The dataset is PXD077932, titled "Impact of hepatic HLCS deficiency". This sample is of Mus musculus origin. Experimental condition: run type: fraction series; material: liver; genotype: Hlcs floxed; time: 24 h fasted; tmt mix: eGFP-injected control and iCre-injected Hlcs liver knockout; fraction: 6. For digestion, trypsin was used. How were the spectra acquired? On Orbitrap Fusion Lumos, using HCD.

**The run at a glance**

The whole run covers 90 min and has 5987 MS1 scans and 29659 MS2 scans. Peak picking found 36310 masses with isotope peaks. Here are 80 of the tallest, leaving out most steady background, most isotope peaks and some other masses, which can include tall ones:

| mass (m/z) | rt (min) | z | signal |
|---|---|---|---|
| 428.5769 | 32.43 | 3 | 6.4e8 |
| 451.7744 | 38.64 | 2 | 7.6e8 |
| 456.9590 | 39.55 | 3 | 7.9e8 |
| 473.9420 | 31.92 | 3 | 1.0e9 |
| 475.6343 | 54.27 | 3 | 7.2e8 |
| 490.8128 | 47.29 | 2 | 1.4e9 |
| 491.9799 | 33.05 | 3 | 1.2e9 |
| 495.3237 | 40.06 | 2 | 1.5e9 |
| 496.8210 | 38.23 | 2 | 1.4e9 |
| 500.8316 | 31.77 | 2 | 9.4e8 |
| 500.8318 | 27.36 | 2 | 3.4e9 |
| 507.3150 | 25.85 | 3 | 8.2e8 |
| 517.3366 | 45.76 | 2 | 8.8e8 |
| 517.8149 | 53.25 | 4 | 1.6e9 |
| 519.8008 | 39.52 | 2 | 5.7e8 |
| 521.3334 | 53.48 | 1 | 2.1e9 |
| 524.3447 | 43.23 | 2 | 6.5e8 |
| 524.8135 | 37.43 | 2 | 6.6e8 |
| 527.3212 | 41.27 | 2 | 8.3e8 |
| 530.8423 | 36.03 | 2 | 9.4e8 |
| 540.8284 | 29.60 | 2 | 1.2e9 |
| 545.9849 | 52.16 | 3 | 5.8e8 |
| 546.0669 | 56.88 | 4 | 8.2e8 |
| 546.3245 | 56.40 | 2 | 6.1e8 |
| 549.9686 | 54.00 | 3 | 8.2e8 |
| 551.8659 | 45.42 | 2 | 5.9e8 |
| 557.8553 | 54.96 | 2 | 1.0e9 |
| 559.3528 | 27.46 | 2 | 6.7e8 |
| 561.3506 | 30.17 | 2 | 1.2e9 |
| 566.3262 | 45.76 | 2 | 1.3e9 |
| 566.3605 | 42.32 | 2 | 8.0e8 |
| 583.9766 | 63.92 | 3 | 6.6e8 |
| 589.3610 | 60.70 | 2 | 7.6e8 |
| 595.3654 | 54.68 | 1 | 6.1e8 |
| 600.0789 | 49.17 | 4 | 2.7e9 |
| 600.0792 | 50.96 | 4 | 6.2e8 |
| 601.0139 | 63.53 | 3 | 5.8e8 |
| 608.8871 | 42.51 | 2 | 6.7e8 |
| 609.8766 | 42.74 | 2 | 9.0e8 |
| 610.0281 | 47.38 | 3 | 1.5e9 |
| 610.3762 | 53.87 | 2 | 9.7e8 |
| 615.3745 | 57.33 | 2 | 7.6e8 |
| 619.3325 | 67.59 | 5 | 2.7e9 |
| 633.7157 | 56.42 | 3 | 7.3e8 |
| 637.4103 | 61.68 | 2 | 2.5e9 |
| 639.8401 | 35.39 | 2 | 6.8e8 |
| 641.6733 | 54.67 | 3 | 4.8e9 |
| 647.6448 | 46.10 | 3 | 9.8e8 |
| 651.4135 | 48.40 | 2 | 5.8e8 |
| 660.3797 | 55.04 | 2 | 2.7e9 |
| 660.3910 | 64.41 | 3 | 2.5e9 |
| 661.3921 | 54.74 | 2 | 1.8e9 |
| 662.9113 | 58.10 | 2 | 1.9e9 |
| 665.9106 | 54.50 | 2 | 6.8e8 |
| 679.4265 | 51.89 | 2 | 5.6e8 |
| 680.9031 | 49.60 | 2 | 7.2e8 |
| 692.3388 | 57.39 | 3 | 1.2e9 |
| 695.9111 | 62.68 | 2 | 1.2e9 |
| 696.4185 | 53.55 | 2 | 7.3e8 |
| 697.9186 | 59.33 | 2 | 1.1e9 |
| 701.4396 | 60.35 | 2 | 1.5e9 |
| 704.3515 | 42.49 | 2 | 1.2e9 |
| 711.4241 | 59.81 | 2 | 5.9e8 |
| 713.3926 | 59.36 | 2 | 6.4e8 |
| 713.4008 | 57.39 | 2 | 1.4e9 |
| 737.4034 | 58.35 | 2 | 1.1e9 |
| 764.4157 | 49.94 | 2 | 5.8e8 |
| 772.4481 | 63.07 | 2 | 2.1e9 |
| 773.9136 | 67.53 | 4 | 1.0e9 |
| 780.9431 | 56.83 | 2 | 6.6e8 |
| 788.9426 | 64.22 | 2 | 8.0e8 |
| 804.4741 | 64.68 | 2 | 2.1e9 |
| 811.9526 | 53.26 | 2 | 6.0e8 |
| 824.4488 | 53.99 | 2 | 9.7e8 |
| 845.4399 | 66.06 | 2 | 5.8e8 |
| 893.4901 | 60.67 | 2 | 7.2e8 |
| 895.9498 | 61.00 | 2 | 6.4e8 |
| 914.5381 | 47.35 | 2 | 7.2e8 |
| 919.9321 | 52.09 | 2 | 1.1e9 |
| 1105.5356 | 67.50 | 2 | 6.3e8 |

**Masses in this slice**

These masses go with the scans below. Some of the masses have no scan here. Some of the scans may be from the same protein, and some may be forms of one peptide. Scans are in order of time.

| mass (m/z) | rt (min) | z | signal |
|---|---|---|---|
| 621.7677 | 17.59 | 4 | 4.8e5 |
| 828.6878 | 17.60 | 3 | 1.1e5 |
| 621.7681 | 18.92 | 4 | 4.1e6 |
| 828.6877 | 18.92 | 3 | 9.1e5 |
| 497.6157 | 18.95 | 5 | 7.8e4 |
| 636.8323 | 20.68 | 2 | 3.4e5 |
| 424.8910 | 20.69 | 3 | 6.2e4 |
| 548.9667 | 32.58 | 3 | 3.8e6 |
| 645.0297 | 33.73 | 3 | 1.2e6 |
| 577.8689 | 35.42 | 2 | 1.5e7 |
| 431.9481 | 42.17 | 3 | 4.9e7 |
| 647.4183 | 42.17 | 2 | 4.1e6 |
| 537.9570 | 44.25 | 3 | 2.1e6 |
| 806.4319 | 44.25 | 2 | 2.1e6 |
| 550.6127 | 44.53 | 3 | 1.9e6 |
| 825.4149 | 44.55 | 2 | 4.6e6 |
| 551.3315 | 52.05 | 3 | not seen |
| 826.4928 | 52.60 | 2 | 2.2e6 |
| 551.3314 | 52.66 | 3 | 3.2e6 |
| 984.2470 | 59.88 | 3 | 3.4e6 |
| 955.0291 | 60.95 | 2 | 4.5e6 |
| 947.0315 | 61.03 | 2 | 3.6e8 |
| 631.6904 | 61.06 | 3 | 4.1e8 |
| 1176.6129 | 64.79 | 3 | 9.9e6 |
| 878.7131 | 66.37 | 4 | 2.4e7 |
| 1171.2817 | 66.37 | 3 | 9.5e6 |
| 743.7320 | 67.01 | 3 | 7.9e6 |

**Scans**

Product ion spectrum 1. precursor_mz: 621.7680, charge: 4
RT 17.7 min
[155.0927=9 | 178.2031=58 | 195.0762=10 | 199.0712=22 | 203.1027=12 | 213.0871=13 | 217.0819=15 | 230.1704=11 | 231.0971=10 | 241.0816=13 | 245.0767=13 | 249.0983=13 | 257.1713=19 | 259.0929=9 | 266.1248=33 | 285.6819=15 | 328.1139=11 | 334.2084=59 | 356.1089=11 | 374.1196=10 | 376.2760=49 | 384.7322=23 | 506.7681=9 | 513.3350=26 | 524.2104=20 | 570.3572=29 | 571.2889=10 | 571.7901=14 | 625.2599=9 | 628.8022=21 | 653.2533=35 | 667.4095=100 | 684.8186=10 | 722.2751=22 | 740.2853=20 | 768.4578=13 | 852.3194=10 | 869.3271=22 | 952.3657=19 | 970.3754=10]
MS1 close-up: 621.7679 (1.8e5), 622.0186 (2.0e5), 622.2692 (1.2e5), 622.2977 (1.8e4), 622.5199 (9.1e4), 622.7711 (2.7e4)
Annotated peaks: 667.4095 y4 | 334.2084 y4^2 | 376.2760 y1 | 653.2533 b5 | 266.1248 b2 | 570.3572 y3 | 513.3350 y2 | 384.7322 y5^2 | 869.3271 b7 | 722.2751 b6-18 | 199.0712 int. ES-18 | 628.8022 y9^2 | 524.2104 b4 | 740.2853 b6 | 952.3657 b8-18 | 257.1713 y2^2 | 217.0819 int. ES | 285.6819 y3^2 | 241.0816 int. EE-18 | 249.0983 b2-17 | 213.0871 int. ET-18 | 768.4578 y5 | 245.0767 int. ED | 203.1027 int. ET-28 | 356.1089 int. EED-18 | 230.1704 whole tag | 231.0971 int. ET | 571.2889 y8^2 | 374.1196 int. EED | 970.3754 b8 | 625.2599 a5 | 259.0929 int. EE | 506.7681 y7^2
Proposed sequence: HQEEESETEEDEEDTPGHK(tmt)
Certainty: 99%
Competing matches: none in contention
From: Filaggrin-2 (FLG2, Q5D862, Homo sapiens), a common contaminant

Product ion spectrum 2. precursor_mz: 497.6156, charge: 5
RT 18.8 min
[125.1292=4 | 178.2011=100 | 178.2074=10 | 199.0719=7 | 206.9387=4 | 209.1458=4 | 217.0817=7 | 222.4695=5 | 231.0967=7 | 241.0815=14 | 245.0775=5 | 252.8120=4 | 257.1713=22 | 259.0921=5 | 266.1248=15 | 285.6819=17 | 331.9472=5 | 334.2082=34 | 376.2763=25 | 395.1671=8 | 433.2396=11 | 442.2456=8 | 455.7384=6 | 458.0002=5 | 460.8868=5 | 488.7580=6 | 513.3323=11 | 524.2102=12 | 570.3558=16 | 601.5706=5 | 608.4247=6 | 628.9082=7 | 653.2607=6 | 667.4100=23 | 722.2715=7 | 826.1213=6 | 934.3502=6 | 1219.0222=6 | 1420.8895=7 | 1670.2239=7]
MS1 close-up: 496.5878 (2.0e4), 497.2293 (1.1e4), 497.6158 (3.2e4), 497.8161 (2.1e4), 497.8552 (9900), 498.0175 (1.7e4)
The same neutral mass as scan 1, in a different charge state. Shared peaks include scan 1's b4, y1, y2, y2^2, y3, y3^2, y4 and y4^2.
Annotated peaks: 334.2082 y4^2 | 376.2763 y1 | 667.4100 y4 | 257.1713 y2^2 | 285.6819 y3^2 | 570.3558 y3 | 266.1248 b2 | 241.0815 int. EE-18 | 524.2102 b4 | 433.2396 y6-18^2 | 513.3323 y2 | 442.2456 y6^2 | 395.1671 b3 | 231.0967 int. ET | 722.2715 b6-18 | 217.0817 int. ES | 199.0719 int. ES-18 | 259.0921 int. EE | 245.0775 int. ED
Proposed sequence: HQEEESETEEDEEDTPGHK(tmt)
Certainty: 99%
Competing matches: none in contention
From: Filaggrin-2 (FLG2, Q5D862, Homo sapiens), a common contaminant

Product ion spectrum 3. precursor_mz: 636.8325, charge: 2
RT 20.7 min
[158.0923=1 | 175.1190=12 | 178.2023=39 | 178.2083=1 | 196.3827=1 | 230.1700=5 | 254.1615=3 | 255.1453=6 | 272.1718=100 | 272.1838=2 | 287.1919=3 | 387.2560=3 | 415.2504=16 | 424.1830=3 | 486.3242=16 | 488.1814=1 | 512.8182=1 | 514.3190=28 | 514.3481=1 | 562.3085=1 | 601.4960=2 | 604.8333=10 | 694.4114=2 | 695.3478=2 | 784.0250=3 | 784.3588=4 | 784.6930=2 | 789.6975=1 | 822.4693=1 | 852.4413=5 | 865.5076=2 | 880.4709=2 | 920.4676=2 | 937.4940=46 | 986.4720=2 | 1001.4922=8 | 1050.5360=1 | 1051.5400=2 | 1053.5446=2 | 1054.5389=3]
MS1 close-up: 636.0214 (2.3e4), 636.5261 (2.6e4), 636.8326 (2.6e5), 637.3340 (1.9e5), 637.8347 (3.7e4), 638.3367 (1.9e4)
Annotated peaks: 272.1718 y2 | 937.4940 b7-64 | 514.3190 b3 | 415.2504 b2 | 486.3242 a3 | 175.1190 y1 | 604.8333 parent-64^2 | 1001.4922 b7 | 255.1453 y2-17 | 230.1700 whole tag | 287.1919 b1 | 387.2560 a2 | 254.1615 y2-18 | 695.3478 y6-64 | 694.4114 b5-64 | 986.4720 y8 | 158.0923 y1-17 | 488.1814 int. PM(ox)QD | 822.4693 b6-64
Proposed sequence: (tmt)-GQVPM(ox)QDPR
Certainty: 99%
Competing matches: none in contention
From: Cleavage stimulation factor subunit 2 (Cstf2, Q8BIQ5)

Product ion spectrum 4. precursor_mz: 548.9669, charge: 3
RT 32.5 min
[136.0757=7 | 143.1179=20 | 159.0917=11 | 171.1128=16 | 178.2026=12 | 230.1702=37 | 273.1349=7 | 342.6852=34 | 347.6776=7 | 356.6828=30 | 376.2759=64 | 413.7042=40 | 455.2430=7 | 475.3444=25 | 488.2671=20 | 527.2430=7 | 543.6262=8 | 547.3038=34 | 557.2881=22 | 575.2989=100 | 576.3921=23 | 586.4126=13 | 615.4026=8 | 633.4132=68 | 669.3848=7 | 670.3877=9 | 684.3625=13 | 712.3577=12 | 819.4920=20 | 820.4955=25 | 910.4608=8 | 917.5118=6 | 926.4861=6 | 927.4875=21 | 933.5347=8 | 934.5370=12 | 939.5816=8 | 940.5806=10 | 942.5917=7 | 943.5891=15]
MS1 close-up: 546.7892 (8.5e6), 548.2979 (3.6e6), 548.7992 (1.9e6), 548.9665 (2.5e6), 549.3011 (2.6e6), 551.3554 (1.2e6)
Annotated peaks: 575.2989 b5 | 633.4132 y4 | 376.2759 y1 | 413.7042 b7^2 | 230.1702 whole tag | 547.3038 a5 | 356.6828 b6^2 | 475.3444 y2 | 576.3921 y3 | 557.2881 b5-18 | 488.2671 b4 | 819.4920 y5 | 684.3625 a6 | 712.3577 b6 | 159.0917 imm W | 933.5347 y6 | 615.4026 y4-18 | 347.6776 b6-18^2
Proposed sequence: (tmt)-GGSGSHNWGTVK(tmt)
Certainty: 99%
Competing matches: none in contention
From: SERPINE1 mRNA-binding protein 1 (Serbp1, Q9CY58)

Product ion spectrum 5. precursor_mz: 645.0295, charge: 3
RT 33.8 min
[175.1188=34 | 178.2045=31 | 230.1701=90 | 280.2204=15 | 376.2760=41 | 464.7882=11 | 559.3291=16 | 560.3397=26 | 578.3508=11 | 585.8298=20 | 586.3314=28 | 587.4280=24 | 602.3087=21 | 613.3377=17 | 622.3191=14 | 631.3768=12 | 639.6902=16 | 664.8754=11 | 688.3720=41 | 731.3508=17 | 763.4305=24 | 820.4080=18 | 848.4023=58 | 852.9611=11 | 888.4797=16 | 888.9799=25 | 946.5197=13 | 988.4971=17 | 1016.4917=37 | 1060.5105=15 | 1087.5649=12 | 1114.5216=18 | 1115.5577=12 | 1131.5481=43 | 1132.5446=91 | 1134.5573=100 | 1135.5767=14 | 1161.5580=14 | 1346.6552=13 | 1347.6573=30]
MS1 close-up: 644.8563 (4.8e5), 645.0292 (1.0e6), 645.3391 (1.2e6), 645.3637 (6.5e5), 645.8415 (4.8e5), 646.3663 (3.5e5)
Annotated peaks: 230.1701 whole tag | 376.2760 y1 | 560.3397 y2-18 | 763.4305 y4 | 587.4280 b1 | 585.8298 b7^2 | 988.4971 y7-18 | 1346.6552 y10 | 578.3508 y2
Proposed sequence: (tmt)-K(tmt)PNEGADGQW(ox)K(tmt)
Certainty: 90%
Competing matches: none in contention
From: SERPINE1 mRNA-binding protein 1 (Serbp1, Q9CY58)

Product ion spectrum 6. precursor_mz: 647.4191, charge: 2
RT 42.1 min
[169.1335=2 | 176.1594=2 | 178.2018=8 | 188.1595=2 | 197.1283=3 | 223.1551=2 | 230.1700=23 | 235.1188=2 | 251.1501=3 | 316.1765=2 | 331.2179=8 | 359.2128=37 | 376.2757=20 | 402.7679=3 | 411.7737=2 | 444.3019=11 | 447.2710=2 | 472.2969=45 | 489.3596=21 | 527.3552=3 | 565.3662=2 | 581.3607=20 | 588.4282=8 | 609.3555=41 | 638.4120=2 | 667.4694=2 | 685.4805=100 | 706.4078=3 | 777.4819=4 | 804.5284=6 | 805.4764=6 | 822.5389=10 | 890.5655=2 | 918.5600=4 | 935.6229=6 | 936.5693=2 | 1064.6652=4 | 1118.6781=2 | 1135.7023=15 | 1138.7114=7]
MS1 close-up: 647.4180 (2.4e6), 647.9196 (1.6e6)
Annotated peaks: 685.4805 y4 | 472.2969 b2 | 609.3555 b3 | 359.2128 b1 | 230.1700 whole tag | 489.3596 y2 | 376.2757 y1 | 581.3607 a3 | 444.3019 a2 | 822.5389 y5 | 331.2179 a1 | 588.4282 y3 | 805.4764 b5 | 935.6229 y6 | 918.5600 b6 | 777.4819 a5 | 706.4078 b4 | 251.1501 int. LH | 197.1283 int. PV | 169.1335 int. PV-28 | 638.4120 parent-18^2 | 411.7737 y5^2 | 667.4694 y4-18 | 235.1188 int. HP | 890.5655 a6 | 223.1551 int. LH-28 | 447.2710 int. LHPV
Proposed sequence: (tmt)-ELHPVLK(tmt)
Certainty: 99%
Competing matches: none in contention
From: Filaggrin-2 (FLG2, Q5D862, Homo sapiens), a common contaminant

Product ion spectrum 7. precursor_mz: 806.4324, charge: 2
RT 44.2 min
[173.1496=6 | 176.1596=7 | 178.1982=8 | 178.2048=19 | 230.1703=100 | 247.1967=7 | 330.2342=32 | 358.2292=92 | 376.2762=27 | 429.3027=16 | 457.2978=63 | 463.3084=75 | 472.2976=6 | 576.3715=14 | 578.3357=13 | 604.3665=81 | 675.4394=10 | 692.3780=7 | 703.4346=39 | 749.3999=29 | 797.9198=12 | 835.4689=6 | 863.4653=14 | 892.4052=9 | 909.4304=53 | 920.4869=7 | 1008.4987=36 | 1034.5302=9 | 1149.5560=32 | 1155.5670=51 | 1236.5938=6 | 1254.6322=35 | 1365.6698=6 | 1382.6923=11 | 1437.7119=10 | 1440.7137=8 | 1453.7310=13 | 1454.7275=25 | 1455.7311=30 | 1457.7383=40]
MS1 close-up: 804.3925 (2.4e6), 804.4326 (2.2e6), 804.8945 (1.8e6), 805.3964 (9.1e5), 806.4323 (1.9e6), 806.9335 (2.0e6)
Annotated peaks: 230.1703 whole tag | 358.2292 b1 | 604.3665 b3 | 463.3084 y2 | 457.2978 b2 | 909.4304 y6 | 1155.5670 y8 | 703.4346 b4 | 1008.4987 y7 | 1254.6322 y9 | 330.2342 a1 | 1149.5560 b8 | 749.3999 y5 | 376.2762 y1 | 429.3027 a2 | 576.3715 a3 | 863.4653 b5 | 578.3357 y3 | 797.9198 parent-17^2 | 675.4394 a4 | 1034.5302 b7 | 892.4052 y6-17 | 920.4869 b6 | 692.3780 y4 | 1236.5938 b9 | 835.4689 a5
Proposed sequence: (tmt)-QVFVC(cam)GNDSK(tmt)
Certainty: 99%
Competing matches: none in contention
From: Metalloreductase STEAP4 (Steap4, Q923B6)

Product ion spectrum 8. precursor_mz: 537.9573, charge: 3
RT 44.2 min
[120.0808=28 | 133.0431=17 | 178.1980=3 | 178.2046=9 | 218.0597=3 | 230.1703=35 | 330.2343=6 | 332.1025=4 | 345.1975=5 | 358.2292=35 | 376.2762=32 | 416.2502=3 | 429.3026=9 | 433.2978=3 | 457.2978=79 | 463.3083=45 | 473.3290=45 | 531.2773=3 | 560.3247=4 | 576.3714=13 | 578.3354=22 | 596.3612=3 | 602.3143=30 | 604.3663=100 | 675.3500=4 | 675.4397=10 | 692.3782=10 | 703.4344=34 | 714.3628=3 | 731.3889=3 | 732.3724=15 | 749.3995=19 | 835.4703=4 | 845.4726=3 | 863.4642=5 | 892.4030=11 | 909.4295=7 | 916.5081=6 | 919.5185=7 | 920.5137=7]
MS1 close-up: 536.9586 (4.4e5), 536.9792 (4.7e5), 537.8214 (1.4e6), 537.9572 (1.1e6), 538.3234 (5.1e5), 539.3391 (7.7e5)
The same neutral mass as scan 7, in a different charge state and at about the same time. Shared peaks include that scan's b4, b5, y1, y2, y3, y4, y5 and y6.
Annotated peaks: 604.3663 b3 | 457.2978 b2 | 463.3083 y2 | 358.2292 b1 | 230.1703 whole tag | 703.4344 b4 | 376.2762 y1 | 120.0808 imm F | 578.3354 y3 | 749.3995 y5 | 133.0431 imm C(cam) | 732.3724 y5-17 | 576.3714 a3 | 892.4030 y6-17 | 675.4397 a4 | 692.3782 y4 | 429.3026 a2 | 909.4295 y6 | 330.2343 a1 | 863.4642 b5 | 675.3500 y4-17 | 560.3247 y3-18 | 332.1025 int. C(cam)GN | 835.4703 a5 | 218.0597 int. C(cam)G | 731.3889 y5-18
Proposed sequence: (tmt)-QVFVC(cam)GNDSK(tmt)
Certainty: 99%
Competing matches: none in contention
From: Metalloreductase STEAP4 (Steap4, Q923B6)

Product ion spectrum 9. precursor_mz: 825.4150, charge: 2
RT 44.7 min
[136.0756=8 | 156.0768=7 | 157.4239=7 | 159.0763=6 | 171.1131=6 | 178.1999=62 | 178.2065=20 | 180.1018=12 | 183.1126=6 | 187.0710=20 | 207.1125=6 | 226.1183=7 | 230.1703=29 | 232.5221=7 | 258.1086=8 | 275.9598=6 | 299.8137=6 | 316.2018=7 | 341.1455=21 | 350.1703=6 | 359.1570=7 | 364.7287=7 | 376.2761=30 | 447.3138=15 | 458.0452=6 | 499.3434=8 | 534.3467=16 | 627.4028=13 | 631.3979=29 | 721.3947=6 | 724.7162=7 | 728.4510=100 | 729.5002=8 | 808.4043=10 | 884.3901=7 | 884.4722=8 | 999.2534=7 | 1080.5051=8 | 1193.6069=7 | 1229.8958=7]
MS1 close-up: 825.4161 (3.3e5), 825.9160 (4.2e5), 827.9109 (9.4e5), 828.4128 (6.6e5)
Annotated peaks: 728.4510 y5 | 376.2761 y1 | 631.3979 y4 | 230.1703 whole tag | 341.1455 b4-18 | 187.0710 b2 | 534.3467 y3 | 447.3138 y2 | 258.1086 b3 | 359.1570 b4 | 159.0763 a2
Proposed sequence: GEATVSFDDPPSAK(tmt)
Certainty: 99%
Competing matches: none in contention
From: RNA-binding protein FUS (Fus, P56959)

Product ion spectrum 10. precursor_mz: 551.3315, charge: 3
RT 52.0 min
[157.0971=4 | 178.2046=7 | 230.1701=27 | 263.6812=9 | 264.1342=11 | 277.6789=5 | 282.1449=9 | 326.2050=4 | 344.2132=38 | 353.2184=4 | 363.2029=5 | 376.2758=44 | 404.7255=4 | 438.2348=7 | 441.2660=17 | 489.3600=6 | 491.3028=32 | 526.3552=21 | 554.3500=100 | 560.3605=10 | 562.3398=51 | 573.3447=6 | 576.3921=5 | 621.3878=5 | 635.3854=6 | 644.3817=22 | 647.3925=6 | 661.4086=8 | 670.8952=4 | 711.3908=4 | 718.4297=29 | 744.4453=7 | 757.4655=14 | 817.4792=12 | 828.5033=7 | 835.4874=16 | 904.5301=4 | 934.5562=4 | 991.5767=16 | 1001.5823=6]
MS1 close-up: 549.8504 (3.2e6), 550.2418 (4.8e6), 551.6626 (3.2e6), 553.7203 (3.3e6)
Annotated peaks: 554.3500 b3 | 562.3398 y3 | 376.2758 y1 | 344.2132 b1 | 491.3028 y2 | 718.4297 y5 | 230.1701 whole tag | 644.3817 y4-17 | 526.3552 a3 | 441.2660 b2 | 835.4874 b6 | 991.5767 b8 | 817.4792 b6-18 | 264.1342 int. PPS-18 | 282.1449 int. PPS | 661.4086 y4 | 438.2348 int. PPSVG | 1001.5823 y8 | 157.0971 int. VG | 904.5301 y7 | 934.5562 b7
Proposed sequence: (tmt)-NPLPPSVGVADK(tmt)
Certainty: 99%
Competing matches: none in contention
From: SERPINE1 mRNA-binding protein 1 (Serbp1, Q9CY58)

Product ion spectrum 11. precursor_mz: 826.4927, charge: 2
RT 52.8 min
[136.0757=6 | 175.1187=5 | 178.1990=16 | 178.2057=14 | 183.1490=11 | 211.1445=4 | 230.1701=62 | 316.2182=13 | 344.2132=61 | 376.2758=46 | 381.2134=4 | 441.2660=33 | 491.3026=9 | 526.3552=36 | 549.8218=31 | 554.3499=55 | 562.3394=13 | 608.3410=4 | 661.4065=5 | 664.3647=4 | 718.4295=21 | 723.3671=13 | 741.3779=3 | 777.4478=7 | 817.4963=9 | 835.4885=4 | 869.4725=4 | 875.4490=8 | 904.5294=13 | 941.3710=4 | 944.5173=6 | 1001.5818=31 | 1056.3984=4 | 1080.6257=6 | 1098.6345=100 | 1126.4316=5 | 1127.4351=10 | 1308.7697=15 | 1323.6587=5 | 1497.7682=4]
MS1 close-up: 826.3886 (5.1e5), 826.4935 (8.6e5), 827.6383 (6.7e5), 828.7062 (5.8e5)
Same neutral mass as scan 10, at another charge. Shared peaks include scan 10's b6, y1, y2, y3, y4, y5, y7 and y8.
Annotated peaks: 1098.6345 y9 | 230.1701 whole tag | 344.2132 b1 | 554.3499 b3 | 376.2758 y1 | 526.3552 a3 | 441.2660 b2 | 1001.5818 y8 | 549.8218 y9^2 | 718.4295 y5 | 1308.7697 y11 | 904.5294 y7 | 316.2182 a1 | 562.3394 y3 | 183.1490 int. PL-28 | 817.4963 y6 | 491.3026 y2 | 1080.6257 y9-18 | 661.4065 y4 | 381.2134 int. PPSV | 835.4885 b6 | 211.1445 int. PL
Proposed sequence: (tmt)-NPLPPSVGVADK(tmt)
Certainty: 99%
Competing matches: none in contention
From: SERPINE1 mRNA-binding protein 1 (Serbp1, Q9CY58)

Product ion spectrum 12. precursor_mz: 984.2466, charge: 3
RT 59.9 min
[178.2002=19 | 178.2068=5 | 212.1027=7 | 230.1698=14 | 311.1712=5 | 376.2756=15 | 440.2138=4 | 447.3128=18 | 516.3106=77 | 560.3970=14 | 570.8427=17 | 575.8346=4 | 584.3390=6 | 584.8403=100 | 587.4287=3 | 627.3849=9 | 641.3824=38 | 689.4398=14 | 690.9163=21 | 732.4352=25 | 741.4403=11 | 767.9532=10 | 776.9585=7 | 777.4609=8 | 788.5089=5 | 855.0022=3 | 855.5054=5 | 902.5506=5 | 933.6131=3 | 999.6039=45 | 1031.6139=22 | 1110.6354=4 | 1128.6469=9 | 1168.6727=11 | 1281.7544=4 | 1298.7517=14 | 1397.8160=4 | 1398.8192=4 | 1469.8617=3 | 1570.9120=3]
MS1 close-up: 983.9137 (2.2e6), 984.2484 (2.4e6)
Annotated peaks: no assignments
Proposed sequence: unknown

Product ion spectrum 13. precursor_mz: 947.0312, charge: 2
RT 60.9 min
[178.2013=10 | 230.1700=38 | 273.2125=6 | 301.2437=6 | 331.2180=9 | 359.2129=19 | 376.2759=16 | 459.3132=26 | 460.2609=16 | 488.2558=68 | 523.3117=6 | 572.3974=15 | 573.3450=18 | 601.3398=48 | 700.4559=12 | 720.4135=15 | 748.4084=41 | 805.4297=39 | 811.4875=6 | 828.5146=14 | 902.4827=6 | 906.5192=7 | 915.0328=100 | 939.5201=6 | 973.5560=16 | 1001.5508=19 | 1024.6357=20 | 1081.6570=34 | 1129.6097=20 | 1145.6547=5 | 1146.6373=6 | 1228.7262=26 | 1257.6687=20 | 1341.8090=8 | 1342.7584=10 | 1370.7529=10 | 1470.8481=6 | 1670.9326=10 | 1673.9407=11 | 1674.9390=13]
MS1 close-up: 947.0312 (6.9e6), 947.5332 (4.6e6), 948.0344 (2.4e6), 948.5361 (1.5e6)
Annotated peaks: 915.0328 parent-64^2 | 488.2558 b2 | 601.3398 b3 | 748.4084 b4 | 805.4297 b5 | 230.1700 whole tag | 1081.6570 y8-64 | 459.3132 y2-64 | 1228.7262 y9-64 | 1024.6357 y7-64 | 1129.6097 b8 | 1257.6687 b9 | 359.2129 b1 | 1001.5508 b7 | 573.3450 a3 | 973.5560 a7 | 376.2759 y1 | 460.2609 a2 | 720.4135 a4 | 572.3974 y3-64 | 828.5146 y5-64 | 700.4559 y4-64 | 1342.7584 a10 | 1370.7529 b10 | 331.2180 a1 | 1341.8090 y10-64 | 1470.8481 y11-64 | 902.4827 b6 | 523.3117 y2 | 1145.6547 y8
Proposed sequence: (tmt)-EEIFGPVQQIM(ox)K(tmt)
Certainty: 99%
Competing matches: none in contention
From: Aldehyde dehydrogenase 1A1 (Aldh1a1, P24549) (or a close relative)

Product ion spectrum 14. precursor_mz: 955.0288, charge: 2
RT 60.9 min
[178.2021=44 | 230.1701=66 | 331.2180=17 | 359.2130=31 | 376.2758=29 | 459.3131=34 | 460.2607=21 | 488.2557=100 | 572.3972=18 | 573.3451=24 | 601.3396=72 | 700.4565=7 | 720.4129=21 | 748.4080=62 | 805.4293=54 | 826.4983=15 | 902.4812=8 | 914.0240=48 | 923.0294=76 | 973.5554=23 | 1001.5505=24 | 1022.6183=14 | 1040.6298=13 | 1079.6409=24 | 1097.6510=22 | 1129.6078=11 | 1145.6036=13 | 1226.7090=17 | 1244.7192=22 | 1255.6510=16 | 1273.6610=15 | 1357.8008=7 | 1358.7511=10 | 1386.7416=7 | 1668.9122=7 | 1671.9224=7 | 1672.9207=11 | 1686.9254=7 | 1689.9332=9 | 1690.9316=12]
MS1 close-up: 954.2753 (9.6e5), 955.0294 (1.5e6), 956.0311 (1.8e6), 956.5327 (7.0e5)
Annotated peaks: no assignments
Proposed sequence: no confident match

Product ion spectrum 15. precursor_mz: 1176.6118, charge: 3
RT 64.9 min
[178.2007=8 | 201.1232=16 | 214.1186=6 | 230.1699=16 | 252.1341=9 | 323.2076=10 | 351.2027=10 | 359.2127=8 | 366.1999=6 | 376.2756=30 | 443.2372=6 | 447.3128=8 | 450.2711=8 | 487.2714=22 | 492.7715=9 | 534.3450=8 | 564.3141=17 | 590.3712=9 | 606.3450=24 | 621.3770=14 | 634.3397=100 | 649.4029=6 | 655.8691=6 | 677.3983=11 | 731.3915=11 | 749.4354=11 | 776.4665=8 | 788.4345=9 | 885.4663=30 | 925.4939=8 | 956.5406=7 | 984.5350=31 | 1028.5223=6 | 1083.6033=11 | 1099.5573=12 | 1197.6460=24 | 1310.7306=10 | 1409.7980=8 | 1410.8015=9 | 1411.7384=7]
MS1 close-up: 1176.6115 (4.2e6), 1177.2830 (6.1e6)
Annotated peaks: 634.3397 b4 | 984.5350 b8 | 376.2756 y1 | 885.4663 b7 | 606.3450 a4 | 1197.6460 b10 | 487.2714 b3 | 564.3141 int. PPGVVN | 230.1699 whole tag | 201.1232 int. IS | 1099.5573 y8-64 | 1083.6033 b9 | 731.3915 b5 | 1310.7306 b11 | 351.2027 int. PPGV | 252.1341 int. PPG | 788.4345 y5-64 | 590.3712 y3 | 1410.8015 b12 13C | 925.4939 y6-64 | 1409.7980 b12 | 450.2711 int. PPGVV | 359.2127 b1 | 1411.7384 y12-64 | 956.5406 a8 | 214.1186 int. VN
Proposed sequence: (tmt)-EAGFPPGVVNIVPGYGPTAGAAISSHM(ox)DVDK(tmt)
Certainty: 85%
Competing matches: none in contention
From: Aldehyde dehydrogenase 1A1 (Aldh1a1, P24549)

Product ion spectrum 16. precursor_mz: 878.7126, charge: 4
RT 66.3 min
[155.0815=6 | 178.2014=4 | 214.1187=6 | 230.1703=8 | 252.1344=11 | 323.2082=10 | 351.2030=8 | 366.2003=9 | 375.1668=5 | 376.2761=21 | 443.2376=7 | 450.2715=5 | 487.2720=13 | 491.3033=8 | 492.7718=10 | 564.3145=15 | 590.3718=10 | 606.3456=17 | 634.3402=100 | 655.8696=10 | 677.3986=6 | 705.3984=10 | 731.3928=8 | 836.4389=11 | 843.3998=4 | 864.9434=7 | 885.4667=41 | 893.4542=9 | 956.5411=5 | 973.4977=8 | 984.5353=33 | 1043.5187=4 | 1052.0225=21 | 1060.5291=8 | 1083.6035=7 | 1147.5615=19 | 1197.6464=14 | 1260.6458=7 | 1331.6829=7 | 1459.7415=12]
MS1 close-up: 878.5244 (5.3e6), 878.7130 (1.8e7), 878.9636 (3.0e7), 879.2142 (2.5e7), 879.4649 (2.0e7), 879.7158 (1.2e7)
Against scan 15, this peptide measures about 15.99 Da lighter. The peaks in common include that scan's b4, b5, b7, b8, b9, b10, y1 and y3.
Annotated peaks: 634.3402 b4 | 885.4667 b7 | 984.5353 b8 | 376.2761 y1 | 1052.0225 y19^2 | 1147.5615 y8 | 606.3456 a4 | 564.3145 int. PPGVVN | 1197.6464 b10 | 487.2720 b3 | 1459.7415 y12 | 836.4389 y5 | 252.1344 int. PPG | 705.3984 y4 | 590.3718 y3 | 893.4542 y16^2 | 230.1703 whole tag | 731.3928 b5 | 1060.5291 y7 | 351.2030 int. PPGV | 973.4977 y6 | 491.3033 y2 | 864.9434 y15^2 | 1260.6458 y9 | 1083.6035 b9 | 1331.6829 y10 | 155.0815 int. PG | 214.1187 int. VN | 956.5411 a8 | 375.1668 int. PGYG | 450.2715 int. PPGVV
Proposed sequence: (tmt)-EAGFPPGVVNIVPGYGPTAGAAISSHMDVDK(tmt)
Certainty: 99%
Competing matches: none in contention
From: Aldehyde dehydrogenase 1A1 (Aldh1a1, P24549)

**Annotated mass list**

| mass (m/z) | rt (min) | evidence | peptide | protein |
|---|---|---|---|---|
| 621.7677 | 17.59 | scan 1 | HQEEESETEEDEEDTPGHK(tmt) | FLG2 of Homo sapiens, a contaminant |
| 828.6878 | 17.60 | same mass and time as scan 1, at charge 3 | HQEEESETEEDEEDTPGHK(tmt) | FLG2 of Homo sapiens, a contaminant |
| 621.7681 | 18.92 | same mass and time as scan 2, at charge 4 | HQEEESETEEDEEDTPGHK(tmt) | FLG2 of Homo sapiens, a contaminant |
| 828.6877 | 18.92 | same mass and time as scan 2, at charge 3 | HQEEESETEEDEEDTPGHK(tmt) | FLG2 of Homo sapiens, a contaminant |
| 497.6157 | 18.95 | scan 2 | HQEEESETEEDEEDTPGHK(tmt) | FLG2 of Homo sapiens, a contaminant |
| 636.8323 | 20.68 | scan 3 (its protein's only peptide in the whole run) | (tmt)-GQVPM(ox)QDPR | Cstf2 (rests on one peptide) |
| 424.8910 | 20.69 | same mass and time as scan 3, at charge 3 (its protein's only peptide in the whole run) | (tmt)-GQVPM(ox)QDPR | Cstf2 (rests on one peptide) |
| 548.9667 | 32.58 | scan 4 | (tmt)-GGSGSHNWGTVK(tmt) | Serbp1 |
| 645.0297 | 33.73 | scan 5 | (tmt)-K(tmt)PNEGADGQW(ox)K(tmt) | Serbp1 |
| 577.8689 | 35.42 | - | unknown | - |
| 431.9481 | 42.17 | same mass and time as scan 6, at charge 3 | (tmt)-ELHPVLK(tmt) | FLG2 of Homo sapiens, a contaminant |
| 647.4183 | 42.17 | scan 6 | (tmt)-ELHPVLK(tmt) | FLG2 of Homo sapiens, a contaminant |
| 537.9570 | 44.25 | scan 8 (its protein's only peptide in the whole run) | (tmt)-QVFVC(cam)GNDSK(tmt) | Steap4 (rests on one peptide) |
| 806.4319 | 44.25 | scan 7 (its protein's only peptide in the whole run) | (tmt)-QVFVC(cam)GNDSK(tmt) | Steap4 (rests on one peptide) |
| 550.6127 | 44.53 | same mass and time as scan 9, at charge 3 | GEATVSFDDPPSAK(tmt) | Fus |
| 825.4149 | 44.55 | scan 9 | GEATVSFDDPPSAK(tmt) | Fus |
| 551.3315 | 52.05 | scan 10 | (tmt)-NPLPPSVGVADK(tmt) | Serbp1 |
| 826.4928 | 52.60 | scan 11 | (tmt)-NPLPPSVGVADK(tmt) | Serbp1 |
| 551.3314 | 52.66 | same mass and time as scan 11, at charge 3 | (tmt)-NPLPPSVGVADK(tmt) | Serbp1 |
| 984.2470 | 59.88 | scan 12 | unknown | - |
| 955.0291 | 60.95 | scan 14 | unknown | - |
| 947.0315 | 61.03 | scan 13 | (tmt)-EEIFGPVQQIM(ox)K(tmt) | Aldh1a1 (or a close relative) |
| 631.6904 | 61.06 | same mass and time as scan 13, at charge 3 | (tmt)-EEIFGPVQQIM(ox)K(tmt) | Aldh1a1 (or a close relative) |
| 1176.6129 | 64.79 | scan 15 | (tmt)-EAGFPPGVVNIVPGYGPTAGAAISSHM(ox)DVDK(tmt) | Aldh1a1 |
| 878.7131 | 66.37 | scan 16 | (tmt)-EAGFPPGVVNIVPGYGPTAGAAISSHMDVDK(tmt) | Aldh1a1 |
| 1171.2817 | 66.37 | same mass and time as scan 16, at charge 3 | (tmt)-EAGFPPGVVNIVPGYGPTAGAAISSHMDVDK(tmt) | Aldh1a1 |
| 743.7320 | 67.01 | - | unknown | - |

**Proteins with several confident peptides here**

- Scans 1, 2 and 6: 2 peptides of Filaggrin-2 (FLG2, Q5D862, Homo sapiens), a common contaminant. These scans cover residues 40-46 and 108-126 of its 2391 residues.
- Scans 4, 5, 10 and 11: 3 peptides of SERPINE1 mRNA-binding protein 1 (Serbp1, Q9CY58). These scans cover residues 80-91, 217-228 and 309-319 of its 407 residues.
- Scans 13, 15 and 16: 2 peptides of Aldehyde dehydrogenase 1A1 (Aldh1a1, P24549). These scans cover residues 211-241 and 399-410 of its 501 residues. 1 of the peptides could also come from a close relative.